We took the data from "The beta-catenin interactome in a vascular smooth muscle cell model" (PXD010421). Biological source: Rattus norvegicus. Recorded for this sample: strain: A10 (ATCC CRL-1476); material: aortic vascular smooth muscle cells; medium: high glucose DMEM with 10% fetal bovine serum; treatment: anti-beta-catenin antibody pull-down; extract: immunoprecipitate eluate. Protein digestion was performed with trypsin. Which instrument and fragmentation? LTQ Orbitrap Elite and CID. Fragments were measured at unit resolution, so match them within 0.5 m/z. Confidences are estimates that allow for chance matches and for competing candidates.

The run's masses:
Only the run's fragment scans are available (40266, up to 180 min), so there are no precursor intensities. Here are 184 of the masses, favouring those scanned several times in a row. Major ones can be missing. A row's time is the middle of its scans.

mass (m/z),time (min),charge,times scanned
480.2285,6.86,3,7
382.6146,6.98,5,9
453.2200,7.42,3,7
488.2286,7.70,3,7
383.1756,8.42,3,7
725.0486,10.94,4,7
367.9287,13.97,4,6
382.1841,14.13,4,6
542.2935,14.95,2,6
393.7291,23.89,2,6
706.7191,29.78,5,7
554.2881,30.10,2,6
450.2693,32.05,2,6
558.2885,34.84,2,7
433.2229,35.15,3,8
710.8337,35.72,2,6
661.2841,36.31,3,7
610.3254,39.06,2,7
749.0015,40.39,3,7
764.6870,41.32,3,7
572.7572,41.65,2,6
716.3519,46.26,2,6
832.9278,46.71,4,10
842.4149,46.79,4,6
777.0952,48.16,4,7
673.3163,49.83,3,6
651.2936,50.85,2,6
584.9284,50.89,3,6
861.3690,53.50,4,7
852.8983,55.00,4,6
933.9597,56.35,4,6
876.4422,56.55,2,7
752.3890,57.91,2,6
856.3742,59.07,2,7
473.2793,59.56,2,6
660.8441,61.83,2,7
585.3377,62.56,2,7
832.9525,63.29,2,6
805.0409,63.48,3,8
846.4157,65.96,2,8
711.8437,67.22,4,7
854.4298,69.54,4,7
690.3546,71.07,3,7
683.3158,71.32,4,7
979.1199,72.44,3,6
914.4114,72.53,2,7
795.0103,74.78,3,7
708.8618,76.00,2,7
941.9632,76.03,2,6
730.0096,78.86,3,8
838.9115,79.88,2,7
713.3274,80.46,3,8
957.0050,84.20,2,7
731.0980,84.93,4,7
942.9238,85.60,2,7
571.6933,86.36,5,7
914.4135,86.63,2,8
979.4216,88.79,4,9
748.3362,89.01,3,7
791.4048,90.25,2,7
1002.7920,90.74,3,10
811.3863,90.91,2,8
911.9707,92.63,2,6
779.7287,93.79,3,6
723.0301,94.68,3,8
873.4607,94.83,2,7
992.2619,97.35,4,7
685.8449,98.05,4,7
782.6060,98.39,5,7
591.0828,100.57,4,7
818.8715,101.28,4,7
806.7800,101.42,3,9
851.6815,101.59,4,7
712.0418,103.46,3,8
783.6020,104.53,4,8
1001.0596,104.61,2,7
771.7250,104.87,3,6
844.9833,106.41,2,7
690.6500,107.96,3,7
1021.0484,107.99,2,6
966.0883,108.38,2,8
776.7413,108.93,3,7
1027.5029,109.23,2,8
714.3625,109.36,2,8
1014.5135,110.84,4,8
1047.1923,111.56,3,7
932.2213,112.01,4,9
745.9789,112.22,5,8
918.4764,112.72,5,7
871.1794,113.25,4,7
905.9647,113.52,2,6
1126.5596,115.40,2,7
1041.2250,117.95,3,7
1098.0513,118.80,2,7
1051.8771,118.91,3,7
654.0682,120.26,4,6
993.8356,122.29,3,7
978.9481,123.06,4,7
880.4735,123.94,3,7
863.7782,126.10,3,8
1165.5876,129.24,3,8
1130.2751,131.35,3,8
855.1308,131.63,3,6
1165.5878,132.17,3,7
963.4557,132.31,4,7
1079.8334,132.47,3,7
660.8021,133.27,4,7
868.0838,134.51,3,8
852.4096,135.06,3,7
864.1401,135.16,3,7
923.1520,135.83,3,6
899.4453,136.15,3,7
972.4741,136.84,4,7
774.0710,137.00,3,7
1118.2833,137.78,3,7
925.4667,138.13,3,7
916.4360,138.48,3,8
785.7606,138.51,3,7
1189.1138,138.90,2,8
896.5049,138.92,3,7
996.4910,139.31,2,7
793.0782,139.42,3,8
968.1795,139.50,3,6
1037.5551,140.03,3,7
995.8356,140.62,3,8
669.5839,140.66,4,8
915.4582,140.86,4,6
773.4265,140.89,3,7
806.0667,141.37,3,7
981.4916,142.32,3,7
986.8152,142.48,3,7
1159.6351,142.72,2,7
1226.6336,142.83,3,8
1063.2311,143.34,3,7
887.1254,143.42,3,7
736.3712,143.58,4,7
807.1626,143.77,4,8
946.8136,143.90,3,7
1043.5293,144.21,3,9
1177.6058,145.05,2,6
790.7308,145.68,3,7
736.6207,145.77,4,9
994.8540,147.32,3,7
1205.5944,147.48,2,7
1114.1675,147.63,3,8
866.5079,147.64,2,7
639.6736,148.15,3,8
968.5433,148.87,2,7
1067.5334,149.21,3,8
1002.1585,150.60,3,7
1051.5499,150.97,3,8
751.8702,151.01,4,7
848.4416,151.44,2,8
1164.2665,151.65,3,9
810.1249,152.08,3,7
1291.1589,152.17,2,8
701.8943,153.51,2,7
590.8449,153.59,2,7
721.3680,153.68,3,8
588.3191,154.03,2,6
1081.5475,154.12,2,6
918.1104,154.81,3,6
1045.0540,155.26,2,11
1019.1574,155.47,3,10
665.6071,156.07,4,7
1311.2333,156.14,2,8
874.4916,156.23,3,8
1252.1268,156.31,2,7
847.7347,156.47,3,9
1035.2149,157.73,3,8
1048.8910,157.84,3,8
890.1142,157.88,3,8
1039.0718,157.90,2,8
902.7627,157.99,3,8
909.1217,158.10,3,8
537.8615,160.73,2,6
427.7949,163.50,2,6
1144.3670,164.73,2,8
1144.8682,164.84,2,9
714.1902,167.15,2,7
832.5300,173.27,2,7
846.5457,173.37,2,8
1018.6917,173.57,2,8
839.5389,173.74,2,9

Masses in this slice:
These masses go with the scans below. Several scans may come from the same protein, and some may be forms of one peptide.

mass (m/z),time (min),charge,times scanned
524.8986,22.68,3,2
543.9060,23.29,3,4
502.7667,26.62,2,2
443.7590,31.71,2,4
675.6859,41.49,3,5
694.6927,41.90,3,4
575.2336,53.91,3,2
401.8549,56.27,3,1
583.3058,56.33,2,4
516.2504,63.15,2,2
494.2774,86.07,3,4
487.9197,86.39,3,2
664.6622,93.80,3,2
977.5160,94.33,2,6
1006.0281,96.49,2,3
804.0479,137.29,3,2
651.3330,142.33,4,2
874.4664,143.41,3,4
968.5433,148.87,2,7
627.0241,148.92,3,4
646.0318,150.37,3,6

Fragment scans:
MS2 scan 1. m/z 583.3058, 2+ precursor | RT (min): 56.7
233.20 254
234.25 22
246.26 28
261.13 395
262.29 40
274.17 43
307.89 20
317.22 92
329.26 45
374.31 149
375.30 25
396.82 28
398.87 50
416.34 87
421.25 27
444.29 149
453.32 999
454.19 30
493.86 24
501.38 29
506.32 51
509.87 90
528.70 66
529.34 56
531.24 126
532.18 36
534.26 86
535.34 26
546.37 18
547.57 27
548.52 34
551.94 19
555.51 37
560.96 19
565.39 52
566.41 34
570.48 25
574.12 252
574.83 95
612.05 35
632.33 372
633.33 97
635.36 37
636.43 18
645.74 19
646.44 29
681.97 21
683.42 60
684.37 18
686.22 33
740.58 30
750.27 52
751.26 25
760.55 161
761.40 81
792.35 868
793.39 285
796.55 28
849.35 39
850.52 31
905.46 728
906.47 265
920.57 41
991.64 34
Shortlist: {"FLIC(+57.02)TDVAAR": "very strong, 99%"}
Identified fragments:
mz,ion
233.20,a2
246.26,y2
261.13,b2
317.22,y3
374.31,b3
375.30,b3 isotope
396.82,y7++
416.34,y4
444.29,y8-H2O++
453.32,y8++
506.32,a4
509.87,y9++
531.24,y5
532.18,y5 isotope
534.26,b4
535.34,b4 isotope
574.12,precursor-H2O++
632.33,y6
633.33,y6 isotope
635.36,b5
636.43,b5 isotope
750.27,b6
751.26,b6 isotope
792.35,y7
793.39,y7 isotope
849.35,b7
905.46,y8
906.47,y8 isotope
920.57,b8

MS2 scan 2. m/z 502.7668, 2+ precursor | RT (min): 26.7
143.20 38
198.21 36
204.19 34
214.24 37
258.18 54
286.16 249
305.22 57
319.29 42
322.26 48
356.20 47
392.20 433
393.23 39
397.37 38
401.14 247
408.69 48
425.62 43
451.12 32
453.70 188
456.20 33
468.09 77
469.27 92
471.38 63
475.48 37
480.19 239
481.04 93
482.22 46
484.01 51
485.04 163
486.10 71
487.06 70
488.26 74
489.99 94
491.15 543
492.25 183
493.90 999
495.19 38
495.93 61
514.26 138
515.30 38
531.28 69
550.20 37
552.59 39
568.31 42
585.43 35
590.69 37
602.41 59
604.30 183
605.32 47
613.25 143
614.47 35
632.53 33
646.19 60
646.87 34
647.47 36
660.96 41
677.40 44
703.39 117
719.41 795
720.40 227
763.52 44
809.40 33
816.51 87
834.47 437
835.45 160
Shortlist: {"(+57.02)-LDDLVSTGK": "strong, 85%", "something else": "very weak, 15%"}
Identified fragments:
mz,ion
143.20,a1
204.19,y2
258.18,a2
286.16,b2
305.22,y3
392.20,y4
393.23,y4 isotope
401.14,b3
491.15,y5
492.25,y5 isotope
493.90,precursor-H2O++
514.26,b4
515.30,b4 isotope
604.30,y6
605.32,y6 isotope
613.25,b5
719.41,y7
720.40,y7 isotope
834.47,y8
835.45,y8 isotope

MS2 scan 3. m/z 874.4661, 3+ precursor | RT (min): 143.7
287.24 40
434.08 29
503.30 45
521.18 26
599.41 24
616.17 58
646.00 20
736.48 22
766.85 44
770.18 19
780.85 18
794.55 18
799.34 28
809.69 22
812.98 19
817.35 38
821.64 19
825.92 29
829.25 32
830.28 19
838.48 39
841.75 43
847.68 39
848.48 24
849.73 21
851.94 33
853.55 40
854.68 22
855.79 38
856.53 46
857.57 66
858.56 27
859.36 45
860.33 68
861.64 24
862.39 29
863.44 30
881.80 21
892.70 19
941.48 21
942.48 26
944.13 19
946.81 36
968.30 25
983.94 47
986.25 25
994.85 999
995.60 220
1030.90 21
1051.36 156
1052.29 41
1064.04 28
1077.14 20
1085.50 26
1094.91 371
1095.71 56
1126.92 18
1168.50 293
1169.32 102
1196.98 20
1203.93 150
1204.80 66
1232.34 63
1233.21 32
Shortlist: {"(+57.02)-TGAFSIPVIQIVYETLKDQQEGK": "very weak, 35%", "something else": "moderate, 65%"}
Identified fragments:
mz,ion
287.24,b3
434.08,b4
503.30,b5-H2O
521.18,b5
994.85,y17++
1051.36,y18++
1094.91,y19++
1168.50,y20++
1203.93,y21++
1232.34,y22++

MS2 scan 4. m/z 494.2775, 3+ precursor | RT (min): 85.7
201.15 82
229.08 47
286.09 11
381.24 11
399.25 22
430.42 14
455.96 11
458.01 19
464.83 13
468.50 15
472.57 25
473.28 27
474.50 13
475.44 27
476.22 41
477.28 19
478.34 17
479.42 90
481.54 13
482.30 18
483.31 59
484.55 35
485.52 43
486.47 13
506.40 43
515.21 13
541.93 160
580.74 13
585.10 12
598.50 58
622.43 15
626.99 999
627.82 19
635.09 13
Shortlist: {"DLGLAFEIPAH(+57.02)IK": "very weak, 35%", "something else": "moderate, 65%"}
Identified fragments:
mz,ion
201.15,a2
229.08,b2
399.25,b4
506.40,y8++
541.93,y9++
598.50,y10++
626.99,y11++

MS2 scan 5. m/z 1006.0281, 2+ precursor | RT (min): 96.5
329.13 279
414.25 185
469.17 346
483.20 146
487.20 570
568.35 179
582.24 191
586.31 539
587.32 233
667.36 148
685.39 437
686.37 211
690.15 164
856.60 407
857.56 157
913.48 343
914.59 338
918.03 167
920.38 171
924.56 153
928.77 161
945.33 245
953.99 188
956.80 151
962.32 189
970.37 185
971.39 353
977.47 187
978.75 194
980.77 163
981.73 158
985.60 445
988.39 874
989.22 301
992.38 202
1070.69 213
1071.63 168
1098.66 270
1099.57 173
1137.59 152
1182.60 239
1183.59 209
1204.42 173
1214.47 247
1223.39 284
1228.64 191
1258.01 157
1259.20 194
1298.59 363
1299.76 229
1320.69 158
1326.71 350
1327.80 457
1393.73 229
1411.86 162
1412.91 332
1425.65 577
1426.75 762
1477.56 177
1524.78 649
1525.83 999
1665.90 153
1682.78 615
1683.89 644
Shortlist: {"(+57.02)-DQLSVLDNGVDIVVGTPGR": "strong, 90%"}
Identified fragments:
mz,ion
329.13,y3
414.25,b3
483.20,b4-H2O
487.20,y5
568.35,y6-H2O
582.24,b5-H2O
586.31,y6
587.32,y6 isotope
667.36,y7-H2O
685.39,y7
686.37,y7 isotope
913.48,y9
1098.66,b10
1099.57,b10 isotope
1183.59,y12
1298.59,y13
1299.76,y13 isotope
1326.71,b12
1393.73,y14-H2O
1411.86,y14
1425.65,b13
1524.78,b14
1665.90,b16-NH3
1682.78,b16
1683.89,b16 isotope

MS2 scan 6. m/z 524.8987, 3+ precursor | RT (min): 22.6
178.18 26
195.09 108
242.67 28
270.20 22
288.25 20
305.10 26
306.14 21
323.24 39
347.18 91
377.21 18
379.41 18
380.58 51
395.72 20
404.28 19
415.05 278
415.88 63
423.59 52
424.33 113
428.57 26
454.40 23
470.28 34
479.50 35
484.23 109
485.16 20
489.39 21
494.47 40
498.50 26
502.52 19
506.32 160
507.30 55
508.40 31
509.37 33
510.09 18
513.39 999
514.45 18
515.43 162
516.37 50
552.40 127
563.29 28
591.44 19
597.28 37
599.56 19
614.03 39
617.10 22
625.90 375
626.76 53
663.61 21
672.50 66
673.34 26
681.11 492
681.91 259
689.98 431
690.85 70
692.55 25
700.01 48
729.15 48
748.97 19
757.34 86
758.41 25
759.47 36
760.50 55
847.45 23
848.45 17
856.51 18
Shortlist: {"GHQFSC(+57.02)VC(+57.02)LHGDR": "very strong, 99%"}
Identified fragments:
mz,ion
195.09,b2
305.10,b3-H2O
323.24,b3
347.18,y3
470.28,b4
484.23,y4
485.16,y4 isotope
506.32,y12+++
552.40,y9++
597.28,y5
625.90,y10++
689.98,y11++
757.34,y6

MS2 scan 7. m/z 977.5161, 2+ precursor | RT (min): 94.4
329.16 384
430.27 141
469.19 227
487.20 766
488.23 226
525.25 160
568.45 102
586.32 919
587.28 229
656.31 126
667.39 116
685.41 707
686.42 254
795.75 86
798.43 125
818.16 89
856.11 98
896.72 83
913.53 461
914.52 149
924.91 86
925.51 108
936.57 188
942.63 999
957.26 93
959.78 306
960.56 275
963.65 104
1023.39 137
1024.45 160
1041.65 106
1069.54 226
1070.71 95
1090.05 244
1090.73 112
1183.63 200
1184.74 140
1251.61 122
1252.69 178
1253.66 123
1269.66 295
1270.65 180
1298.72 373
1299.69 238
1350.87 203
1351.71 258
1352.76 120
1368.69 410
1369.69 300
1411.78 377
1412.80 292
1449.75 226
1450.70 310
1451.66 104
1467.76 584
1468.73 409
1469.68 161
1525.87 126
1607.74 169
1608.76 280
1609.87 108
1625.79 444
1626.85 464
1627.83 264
Relative to scan 5, this peptide measures about 57.02 Da lighter. The peaks in common include scan 5's y5, y6, y7, y9, y12, y13 and y14. Shifted by that mass: scan 5's b10 to 1041.65, b12 to 1269.66, b13 to 1368.69, b14 to 1467.76, b16 to 1625.79.
Shortlist: {"DQLSVLDNGVDIVVGTPGR": "very strong, 99%"}
Identified fragments:
mz,ion
329.16,y3 or a3
430.27,y4
469.19,y5-H2O
487.20,y5
488.23,y5 isotope
525.25,b5-H2O
586.32,y6
587.28,y6 isotope
656.31,b6
667.39,y7-H2O
685.41,y7
686.42,y7 isotope
798.43,y8
856.11,y17++
913.53,y9
914.52,y9 isotope
925.51,b9-NH3
942.63,b9
1024.45,b10-NH3
1041.65,b10
1069.54,y11
1070.71,y11 isotope
1183.63,y12
1184.74,y12 isotope
1251.61,b12-H2O
1252.69,b12-NH3
1253.66,b12-NH3 isotope
1269.66,b12
1270.65,b12 isotope
1298.72,y13
1299.69,y13 isotope
1351.71,b13-NH3
1352.76,b13-NH3 isotope
1368.69,b13
1369.69,b13 isotope
1411.78,y14
1412.80,y14 isotope
1449.75,b14-H2O
1450.70,b14-NH3
1451.66,b14-NH3 isotope
1467.76,b14
1468.73,b14 isotope
1607.74,b16-H2O
1608.76,b16-NH3
1609.87,b16-NH3 isotope
1625.79,b16
1626.85,b16 isotope

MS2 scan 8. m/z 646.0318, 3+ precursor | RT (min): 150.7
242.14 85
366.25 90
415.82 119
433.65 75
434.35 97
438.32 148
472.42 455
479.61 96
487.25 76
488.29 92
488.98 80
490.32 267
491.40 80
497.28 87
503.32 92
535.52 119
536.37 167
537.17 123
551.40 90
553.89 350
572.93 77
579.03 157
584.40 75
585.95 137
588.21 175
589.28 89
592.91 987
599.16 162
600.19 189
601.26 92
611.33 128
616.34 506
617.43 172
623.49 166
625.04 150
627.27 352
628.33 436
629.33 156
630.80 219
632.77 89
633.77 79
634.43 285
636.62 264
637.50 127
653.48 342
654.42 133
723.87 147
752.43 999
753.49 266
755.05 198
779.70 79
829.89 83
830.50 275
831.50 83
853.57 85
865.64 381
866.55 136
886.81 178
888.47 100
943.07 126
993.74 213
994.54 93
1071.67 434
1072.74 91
Shortlist: {"(+57.02)-TGAFSIPVIQIVYETLK": "weak, 60%", "something else": "weak, 40%"}
Identified fragments:
mz,ion
415.82,b8++
433.65,y7++
434.35,b4
472.42,b9++
490.32,y4
491.40,y4 isotope
497.28,y8++
503.32,b5-H2O
536.37,b10++
553.89,y9++
592.91,b11++
616.34,b6-H2O
617.43,b6-H2O isotope
634.43,b6
653.48,y5
654.42,y5 isotope
752.43,y6
753.49,y6 isotope
779.70,b14-H2O++
830.50,b8
831.50,b8 isotope
865.64,y7
866.55,y7 isotope
993.74,y8
994.54,y8 isotope
1071.67,b10
1072.74,b10 isotope

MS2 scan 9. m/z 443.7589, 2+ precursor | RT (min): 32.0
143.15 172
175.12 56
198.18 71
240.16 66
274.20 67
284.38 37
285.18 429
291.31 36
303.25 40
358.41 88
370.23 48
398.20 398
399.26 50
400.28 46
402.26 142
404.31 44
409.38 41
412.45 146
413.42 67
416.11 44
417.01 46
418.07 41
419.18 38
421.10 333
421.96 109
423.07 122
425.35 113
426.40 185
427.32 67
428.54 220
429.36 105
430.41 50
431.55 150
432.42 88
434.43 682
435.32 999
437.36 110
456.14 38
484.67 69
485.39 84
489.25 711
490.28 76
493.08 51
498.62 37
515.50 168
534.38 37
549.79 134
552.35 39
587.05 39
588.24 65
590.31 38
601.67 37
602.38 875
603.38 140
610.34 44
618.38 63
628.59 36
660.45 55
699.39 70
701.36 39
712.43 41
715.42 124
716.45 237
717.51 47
Shortlist: {"(+57.02)-LNLSQVR": "strong, 90%"}
Identified fragments:
mz,ion
143.15,a1
175.12,y1
274.20,y2
285.18,b2
370.23,a3
398.20,b3
399.26,b3 isotope
402.26,y3
434.43,precursor-H2O++
485.39,b4
489.25,y4
490.28,y4 isotope
602.38,y5
603.38,y5 isotope
699.39,y6-NH3
712.43,b6
716.45,y6
717.51,y6 isotope

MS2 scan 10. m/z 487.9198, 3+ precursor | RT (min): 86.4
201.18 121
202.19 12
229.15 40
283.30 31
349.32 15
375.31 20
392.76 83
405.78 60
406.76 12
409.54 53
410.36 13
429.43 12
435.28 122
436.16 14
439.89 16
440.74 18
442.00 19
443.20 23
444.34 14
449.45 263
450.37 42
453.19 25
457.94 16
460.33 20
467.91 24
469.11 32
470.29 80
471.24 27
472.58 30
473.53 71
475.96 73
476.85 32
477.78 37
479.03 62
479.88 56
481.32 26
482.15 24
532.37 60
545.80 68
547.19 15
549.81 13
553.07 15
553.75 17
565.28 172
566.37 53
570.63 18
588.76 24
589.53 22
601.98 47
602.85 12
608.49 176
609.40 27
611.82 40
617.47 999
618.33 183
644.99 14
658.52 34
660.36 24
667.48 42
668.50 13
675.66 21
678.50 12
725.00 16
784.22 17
Shortlist: {"DLGLAFEIPAHIK plus a calcium ion in place of two protons (+37.947 Da), site not determined": "strong, 90%"}
Identified fragments:
mz,ion
201.18,a2
229.15,b2
392.76,b7++
449.45,b8++
470.29,b5
471.24,b5 isotope
532.37,y9++
565.28,y5
566.37,y5 isotope
601.98,b11++
608.49,y11-H2O++
617.47,y11++ or b6
658.52,b12++

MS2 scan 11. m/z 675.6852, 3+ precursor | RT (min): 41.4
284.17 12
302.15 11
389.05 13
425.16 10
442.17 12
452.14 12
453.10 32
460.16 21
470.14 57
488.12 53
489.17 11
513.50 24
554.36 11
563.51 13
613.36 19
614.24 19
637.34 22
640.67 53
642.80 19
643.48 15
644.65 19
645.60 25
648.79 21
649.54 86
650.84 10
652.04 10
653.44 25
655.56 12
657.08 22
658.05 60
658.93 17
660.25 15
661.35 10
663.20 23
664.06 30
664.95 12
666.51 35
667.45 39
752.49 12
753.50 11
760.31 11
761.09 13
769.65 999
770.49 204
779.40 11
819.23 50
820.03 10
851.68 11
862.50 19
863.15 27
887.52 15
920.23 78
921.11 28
Shortlist: {"GEDSVPDTVHHVVVPVNPK": "very strong, 99%"}
Identified fragments:
mz,ion
460.16,a5
470.14,b5-H2O
488.12,b5
489.17,b5 isotope
637.34,b12++
653.44,y6
769.65,y14++
819.23,y15++
920.23,y17++

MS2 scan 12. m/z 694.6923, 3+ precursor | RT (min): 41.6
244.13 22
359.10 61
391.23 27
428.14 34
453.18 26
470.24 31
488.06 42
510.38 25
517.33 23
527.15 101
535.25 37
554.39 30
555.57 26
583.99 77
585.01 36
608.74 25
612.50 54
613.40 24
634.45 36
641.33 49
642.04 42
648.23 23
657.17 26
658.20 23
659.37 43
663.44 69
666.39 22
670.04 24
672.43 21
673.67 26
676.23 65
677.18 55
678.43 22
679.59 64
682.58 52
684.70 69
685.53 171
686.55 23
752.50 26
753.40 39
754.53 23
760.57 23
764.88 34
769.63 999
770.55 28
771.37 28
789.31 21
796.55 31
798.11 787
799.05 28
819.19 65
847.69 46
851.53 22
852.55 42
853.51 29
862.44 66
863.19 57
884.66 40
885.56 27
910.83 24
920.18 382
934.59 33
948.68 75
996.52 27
Shortlist: {"(+57.02)-GEDSVPDTVHHVVVPVNPK": "weak, 55%", "GE(+57.02)DSVPDTVHHVVVPVNPK": "very weak, 10%", "GED(+57.02)SVPDTVHHVVVPVNPK": "very weak, 10%", "something else": "very weak, 25%"}
Too few site-determining ions to place the modification firmly.
Identified fragments for the leading candidate:
mz,ion
359.10,b3
527.15,b5-H2O
752.50,y7
769.63,y14++
851.53,y8
920.18,y17++ or b17++

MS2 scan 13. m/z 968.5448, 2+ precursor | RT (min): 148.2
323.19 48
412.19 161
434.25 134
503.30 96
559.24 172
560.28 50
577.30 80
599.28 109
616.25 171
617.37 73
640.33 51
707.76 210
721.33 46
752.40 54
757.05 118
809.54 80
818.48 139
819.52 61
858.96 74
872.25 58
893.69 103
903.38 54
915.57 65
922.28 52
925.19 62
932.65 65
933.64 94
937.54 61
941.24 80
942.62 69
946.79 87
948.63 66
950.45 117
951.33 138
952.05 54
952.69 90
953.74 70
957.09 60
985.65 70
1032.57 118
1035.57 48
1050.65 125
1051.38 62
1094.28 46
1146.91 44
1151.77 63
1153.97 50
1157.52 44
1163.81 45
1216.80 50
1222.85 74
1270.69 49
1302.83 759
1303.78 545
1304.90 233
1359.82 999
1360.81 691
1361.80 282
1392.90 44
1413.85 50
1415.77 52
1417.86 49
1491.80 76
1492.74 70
Shortlist: {"TGAFSIPVIQIVYE(+57.02)TLK": "very weak, 35%", "something else": "moderate, 65%"}
Identified fragments:
mz,ion
559.24,b6-H2O
560.28,b6-H2O isotope
577.30,b6
809.54,y6
1032.57,y8-H2O
1050.65,y8
1163.81,y9
1359.82,y11
1360.81,y11 isotope

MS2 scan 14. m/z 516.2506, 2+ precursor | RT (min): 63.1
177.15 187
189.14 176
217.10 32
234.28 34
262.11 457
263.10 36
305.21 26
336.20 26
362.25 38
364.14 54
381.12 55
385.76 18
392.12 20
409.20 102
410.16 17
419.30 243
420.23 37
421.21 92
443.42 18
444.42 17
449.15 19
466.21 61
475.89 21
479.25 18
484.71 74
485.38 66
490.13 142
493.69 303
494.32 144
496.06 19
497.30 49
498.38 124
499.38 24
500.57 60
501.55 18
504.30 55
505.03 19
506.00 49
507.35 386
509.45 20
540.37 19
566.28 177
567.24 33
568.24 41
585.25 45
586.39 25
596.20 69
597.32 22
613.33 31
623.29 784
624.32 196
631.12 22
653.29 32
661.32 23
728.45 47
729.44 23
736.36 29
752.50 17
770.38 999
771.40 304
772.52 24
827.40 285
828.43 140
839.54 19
Shortlist: {"(+57.02)-FGFGFGGTGK": "moderate, 70%", "something else": "very weak, 30%"}
Identified fragments:
mz,ion
177.15,a1
262.11,b2
305.21,y3
362.25,y4
381.12,a3
409.20,b3
410.16,b3 isotope
419.30,y5
420.23,y5 isotope
466.21,b4
507.35,precursor-H2O++
566.28,y6
567.24,y6 isotope
585.25,a5
613.33,b5
623.29,y7
624.32,y7 isotope
770.38,y8
771.40,y8 isotope
827.40,y9

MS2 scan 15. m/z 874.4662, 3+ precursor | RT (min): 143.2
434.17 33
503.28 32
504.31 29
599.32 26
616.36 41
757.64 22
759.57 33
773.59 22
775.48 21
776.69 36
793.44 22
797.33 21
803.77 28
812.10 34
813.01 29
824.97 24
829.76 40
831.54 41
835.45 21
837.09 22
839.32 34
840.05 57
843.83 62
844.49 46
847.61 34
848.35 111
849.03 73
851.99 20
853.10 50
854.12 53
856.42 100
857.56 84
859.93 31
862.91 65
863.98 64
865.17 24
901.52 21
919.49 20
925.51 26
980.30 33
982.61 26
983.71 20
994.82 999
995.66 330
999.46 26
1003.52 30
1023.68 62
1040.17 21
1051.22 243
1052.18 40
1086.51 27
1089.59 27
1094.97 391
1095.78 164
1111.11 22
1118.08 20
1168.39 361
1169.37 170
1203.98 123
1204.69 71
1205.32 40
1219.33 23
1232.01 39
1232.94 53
Shortlist: {"(+57.02)-TGAFSIPVIQIVYETLKDQQEGK": "very weak, 35%", "something else": "moderate, 65%"}
Identified fragments:
mz,ion
434.17,b4
616.36,b6-H2O
840.05,y14++
925.51,b9-H2O
994.82,y17++
1051.22,y18++
1094.97,y19++
1168.39,y20++
1203.98,y21++

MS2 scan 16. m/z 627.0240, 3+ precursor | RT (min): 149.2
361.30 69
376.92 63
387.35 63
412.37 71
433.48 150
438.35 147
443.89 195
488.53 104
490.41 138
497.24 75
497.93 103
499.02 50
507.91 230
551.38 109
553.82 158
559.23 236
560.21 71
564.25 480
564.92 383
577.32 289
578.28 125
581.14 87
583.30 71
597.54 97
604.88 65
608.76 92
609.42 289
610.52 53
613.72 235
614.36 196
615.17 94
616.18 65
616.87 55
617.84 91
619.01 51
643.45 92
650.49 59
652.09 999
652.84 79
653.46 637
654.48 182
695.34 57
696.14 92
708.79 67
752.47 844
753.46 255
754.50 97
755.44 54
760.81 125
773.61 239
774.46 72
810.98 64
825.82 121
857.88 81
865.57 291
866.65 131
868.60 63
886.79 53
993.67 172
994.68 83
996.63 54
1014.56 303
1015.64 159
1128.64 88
Shortlist: {"TGAFSIPVIQIVYETLK": "very strong, 99%"}
Identified fragments:
mz,ion
361.30,y3
376.92,y6++
387.35,b8++
433.48,y7++
443.89,b9++
488.53,y8-H2O++
490.41,y4
507.91,b10++
553.82,y9++
564.25,b11++
577.32,b6
578.28,b6 isotope
604.88,b12-H2O++
652.09,y11++
653.46,y5
654.48,y5 isotope
708.79,y12++
752.47,y6
753.46,y6 isotope
773.61,b8
774.46,b8 isotope
825.82,y14++
865.57,y7
866.65,y7 isotope
868.60,b9-H2O
993.67,y8
994.68,y8 isotope
996.63,b10-H2O
1014.56,b10
1015.64,b10 isotope

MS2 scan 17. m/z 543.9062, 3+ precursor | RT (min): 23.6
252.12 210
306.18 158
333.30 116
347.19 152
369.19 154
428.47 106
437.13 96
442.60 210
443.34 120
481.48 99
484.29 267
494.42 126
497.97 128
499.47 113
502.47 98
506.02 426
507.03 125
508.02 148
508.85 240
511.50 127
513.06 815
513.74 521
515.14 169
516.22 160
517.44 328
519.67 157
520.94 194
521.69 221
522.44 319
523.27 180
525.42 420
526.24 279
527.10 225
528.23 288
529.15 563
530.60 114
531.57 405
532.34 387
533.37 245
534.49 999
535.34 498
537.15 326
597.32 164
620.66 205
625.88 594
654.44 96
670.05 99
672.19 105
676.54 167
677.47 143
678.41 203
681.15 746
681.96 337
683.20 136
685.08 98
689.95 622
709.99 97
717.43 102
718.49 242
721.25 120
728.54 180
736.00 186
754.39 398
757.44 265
Shortlist: {"(+57.02)-GHQFSC(+57.02)VC(+57.02)LHGDR": "very weak, 35%", "GH(+57.02)QFSC(+57.02)VC(+57.02)LHGDR": "very weak, 35%", "something else": "very weak, 30%"}
Too few site-determining ions to place the modification firmly.
Identified fragments for the leading candidate:
mz,ion
252.12,b2
347.19,y3
484.29,y4
506.02,y12+++
517.44,b8++
597.32,y5
625.88,y10++
689.95,y11++
728.54,b12++
757.44,y6

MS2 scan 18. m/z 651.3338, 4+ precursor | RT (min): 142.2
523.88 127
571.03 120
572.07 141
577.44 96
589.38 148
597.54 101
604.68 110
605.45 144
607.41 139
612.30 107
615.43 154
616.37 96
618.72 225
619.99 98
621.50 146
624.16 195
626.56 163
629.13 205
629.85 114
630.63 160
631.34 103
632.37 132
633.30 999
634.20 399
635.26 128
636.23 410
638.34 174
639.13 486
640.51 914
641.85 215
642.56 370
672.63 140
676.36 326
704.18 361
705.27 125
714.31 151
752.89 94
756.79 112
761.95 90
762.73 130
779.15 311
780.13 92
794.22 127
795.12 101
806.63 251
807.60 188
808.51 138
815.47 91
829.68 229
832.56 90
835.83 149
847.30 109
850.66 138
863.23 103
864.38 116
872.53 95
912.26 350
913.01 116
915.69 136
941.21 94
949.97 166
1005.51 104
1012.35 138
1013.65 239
Shortlist: none found

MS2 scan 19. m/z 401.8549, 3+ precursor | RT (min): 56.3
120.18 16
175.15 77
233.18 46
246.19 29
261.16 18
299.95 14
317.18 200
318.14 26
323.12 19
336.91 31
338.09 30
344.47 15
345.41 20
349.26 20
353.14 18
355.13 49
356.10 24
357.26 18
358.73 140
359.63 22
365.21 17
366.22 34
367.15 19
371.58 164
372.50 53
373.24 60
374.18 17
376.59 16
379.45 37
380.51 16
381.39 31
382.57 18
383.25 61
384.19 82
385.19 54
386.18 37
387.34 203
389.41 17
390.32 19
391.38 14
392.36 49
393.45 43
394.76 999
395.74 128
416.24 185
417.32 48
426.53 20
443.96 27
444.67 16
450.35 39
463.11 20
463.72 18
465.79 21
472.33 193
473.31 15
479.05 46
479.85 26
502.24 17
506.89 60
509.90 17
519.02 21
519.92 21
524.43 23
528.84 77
Compared with scan 1, the neutral mass is about 37.95 Da heavier. Recurring here: that scan's y2, y3 and y4. Moved by the same mass, divided by the ion's charge: scan 1's y8++ to 472.33.
Shortlist: {"FLIC(+57.02)TDVAAR plus a calcium ion in place of two protons (+37.947 Da), site not determined": "strong, 90%"}
Identified fragments:
mz,ion
175.15,y1
233.18,a2
246.19,y2
317.18,y3
394.76,b6++
416.24,y4
417.32,y4 isotope
472.33,y8++

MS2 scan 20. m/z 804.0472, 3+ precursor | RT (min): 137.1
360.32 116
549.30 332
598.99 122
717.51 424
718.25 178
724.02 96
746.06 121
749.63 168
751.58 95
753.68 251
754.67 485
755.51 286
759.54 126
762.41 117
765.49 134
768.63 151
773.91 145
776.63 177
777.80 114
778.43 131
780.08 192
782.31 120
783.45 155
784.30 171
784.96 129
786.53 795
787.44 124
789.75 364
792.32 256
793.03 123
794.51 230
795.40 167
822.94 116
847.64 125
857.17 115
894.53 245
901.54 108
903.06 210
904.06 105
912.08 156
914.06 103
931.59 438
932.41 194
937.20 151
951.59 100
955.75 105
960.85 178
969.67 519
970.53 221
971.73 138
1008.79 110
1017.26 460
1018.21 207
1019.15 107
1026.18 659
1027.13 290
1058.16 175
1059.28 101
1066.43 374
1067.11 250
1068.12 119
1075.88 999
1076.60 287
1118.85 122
Shortlist: unknown

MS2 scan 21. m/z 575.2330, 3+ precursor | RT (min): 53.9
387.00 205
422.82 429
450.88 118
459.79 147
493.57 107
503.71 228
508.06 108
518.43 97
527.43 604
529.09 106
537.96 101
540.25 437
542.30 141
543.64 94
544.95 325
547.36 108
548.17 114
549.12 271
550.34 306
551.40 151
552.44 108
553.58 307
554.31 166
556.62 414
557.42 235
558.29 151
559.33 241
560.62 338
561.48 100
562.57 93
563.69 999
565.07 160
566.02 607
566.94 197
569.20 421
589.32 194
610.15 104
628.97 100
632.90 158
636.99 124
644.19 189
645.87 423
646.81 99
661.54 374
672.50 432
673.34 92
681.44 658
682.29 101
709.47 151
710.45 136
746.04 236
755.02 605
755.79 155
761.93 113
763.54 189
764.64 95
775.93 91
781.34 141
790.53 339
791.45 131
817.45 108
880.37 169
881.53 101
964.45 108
Shortlist: {"GSAFAIGSDGLC(+57.02)C(+57.02)QSR and a calcium ion in place of two protons (+37.947 Da), position not fixed by the fragments": "strong, 90%"}
Identified fragments:
mz,ion
422.82,b9++
547.36,b6
550.34,y4
560.62,y9++
569.20,precursor-H2O+++
589.32,y10++
645.87,y11++
681.44,y12++
755.02,y13++
790.53,y14++
880.37,y7
881.53,y7 isotope

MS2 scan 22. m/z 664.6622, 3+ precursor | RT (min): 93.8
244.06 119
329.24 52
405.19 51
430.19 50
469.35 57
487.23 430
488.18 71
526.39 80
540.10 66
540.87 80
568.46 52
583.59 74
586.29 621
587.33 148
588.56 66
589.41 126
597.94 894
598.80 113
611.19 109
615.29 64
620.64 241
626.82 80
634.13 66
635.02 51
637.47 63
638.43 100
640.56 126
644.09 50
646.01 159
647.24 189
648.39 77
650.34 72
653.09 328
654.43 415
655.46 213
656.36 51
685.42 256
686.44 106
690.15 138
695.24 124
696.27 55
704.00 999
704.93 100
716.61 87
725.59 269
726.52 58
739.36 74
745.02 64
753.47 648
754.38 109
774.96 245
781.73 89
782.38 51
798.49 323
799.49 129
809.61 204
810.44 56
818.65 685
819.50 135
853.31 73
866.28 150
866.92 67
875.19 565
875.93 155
Compared with scan 5, the neutral mass is about 19.08 Da lighter. The peaks in common include that scan's y5, y6 and y7.
Shortlist: {"DQLSVLDNGVDIVVGTPGR + a calcium ion in place of two protons (+37.947 Da) (site open)": "strong, 90%"}
Identified fragments:
mz,ion
244.06,b2
430.19,y4
469.35,y5-H2O
487.23,y5
488.18,y5 isotope
586.29,y6
587.33,y6 isotope
597.94,b11++
638.43,b6-H2O
654.43,b12++
685.42,y7
686.44,y7 isotope
704.00,b13++
725.59,y14++
753.47,b14++
774.96,y15++
781.73,b15++
798.49,y8
799.49,y8 isotope
818.65,y16++
875.19,y17++

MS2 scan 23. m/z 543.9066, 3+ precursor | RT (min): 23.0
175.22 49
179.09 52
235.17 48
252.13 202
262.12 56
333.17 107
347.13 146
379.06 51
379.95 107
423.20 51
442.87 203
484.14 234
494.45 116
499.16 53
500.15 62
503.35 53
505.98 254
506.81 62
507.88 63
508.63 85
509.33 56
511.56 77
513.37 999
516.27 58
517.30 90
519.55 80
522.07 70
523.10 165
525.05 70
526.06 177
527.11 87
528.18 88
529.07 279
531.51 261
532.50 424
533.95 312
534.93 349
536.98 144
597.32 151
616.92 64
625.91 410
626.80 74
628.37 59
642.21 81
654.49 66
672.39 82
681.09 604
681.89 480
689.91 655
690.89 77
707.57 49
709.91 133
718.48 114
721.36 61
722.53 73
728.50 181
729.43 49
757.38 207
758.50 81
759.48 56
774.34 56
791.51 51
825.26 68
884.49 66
Shortlist: {"(+57.02)-GHQFSC(+57.02)VC(+57.02)LHGDR": "weak, 50%", "GH(+57.02)QFSC(+57.02)VC(+57.02)LHGDR": "very weak, 20%", "something else": "very weak, 30%"}
Too few site-determining ions to place the modification firmly.
Identified fragments for the leading candidate:
mz,ion
175.22,y1
252.13,b2
347.13,y3
484.14,y4
505.98,y12+++
517.30,b8++
597.32,y5
625.91,y10++
642.21,b10++
689.91,y11++
728.50,b12++
757.38,y6
774.34,b6

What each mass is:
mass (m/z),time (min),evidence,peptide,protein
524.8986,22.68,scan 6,GHQFSC(+57.02)VC(+57.02)LHGDR,Ddx1
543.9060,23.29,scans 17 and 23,(+57.02)-GHQFSC(+57.02)VC(+57.02)LHGDR (only a guess),"Ddx1, if the peptide is right"
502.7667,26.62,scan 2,(+57.02)-LDDLVSTGK,Ddx1
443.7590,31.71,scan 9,(+57.02)-LNLSQVR,Ddx1
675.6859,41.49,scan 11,GEDSVPDTVHHVVVPVNPK,Ddx1
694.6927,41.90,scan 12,(+57.02)-GEDSVPDTVHHVVVPVNPK (uncertain),"Ddx1, if the peptide is right"
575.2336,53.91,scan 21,GSAFAIGSDGLC(+57.02)C(+57.02)QSR with a calcium ion in place of two protons (+37.947 Da); the site is not settled,Ddx1
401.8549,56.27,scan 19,"FLIC(+57.02)TDVAAR and a calcium ion in place of two protons (+37.947 Da), position not fixed by the fragments",Ddx1
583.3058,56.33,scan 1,FLIC(+57.02)TDVAAR,Ddx1
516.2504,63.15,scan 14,(+57.02)-FGFGFGGTGK (uncertain),"Ddx1, if the peptide is right"
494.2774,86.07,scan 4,DLGLAFEIPAH(+57.02)IK (only a guess),"Ddx1, if the peptide is right"
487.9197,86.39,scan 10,DLGLAFEIPAHIK + a calcium ion in place of two protons (+37.947 Da) (site open),Ddx1
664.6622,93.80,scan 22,"DQLSVLDNGVDIVVGTPGR plus a calcium ion in place of two protons (+37.947 Da), site not determined",Ddx1
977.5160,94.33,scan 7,DQLSVLDNGVDIVVGTPGR,Ddx1
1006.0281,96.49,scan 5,(+57.02)-DQLSVLDNGVDIVVGTPGR,Ddx1
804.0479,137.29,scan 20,unassigned,-
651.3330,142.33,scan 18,unassigned,-
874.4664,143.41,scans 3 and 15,(+57.02)-TGAFSIPVIQIVYETLKDQQEGK (only a guess),"Ddx1, if the peptide is right"
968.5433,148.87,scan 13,TGAFSIPVIQIVYE(+57.02)TLK (only a guess),"Ddx1, if the peptide is right"
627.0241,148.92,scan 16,TGAFSIPVIQIVYETLK,Ddx1
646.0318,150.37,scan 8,(+57.02)-TGAFSIPVIQIVYETLK (uncertain),"Ddx1, if the peptide is right"

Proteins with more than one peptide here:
- Scans 1, 2, 5, 6, 7, 9, 10, 11, 16, 19, 21 and 22: 9 peptides of ATP-dependent RNA helicase DDX1 (Ddx1, Q641Y8). These scans cover residues 53-69, 99-114, 211-223, 331-365, 433-451, 537-549 and 568-577 of its 740 residues. Scans 3, 4, 8, 12, 13, 14, 15, 17 and 23 may belong here too.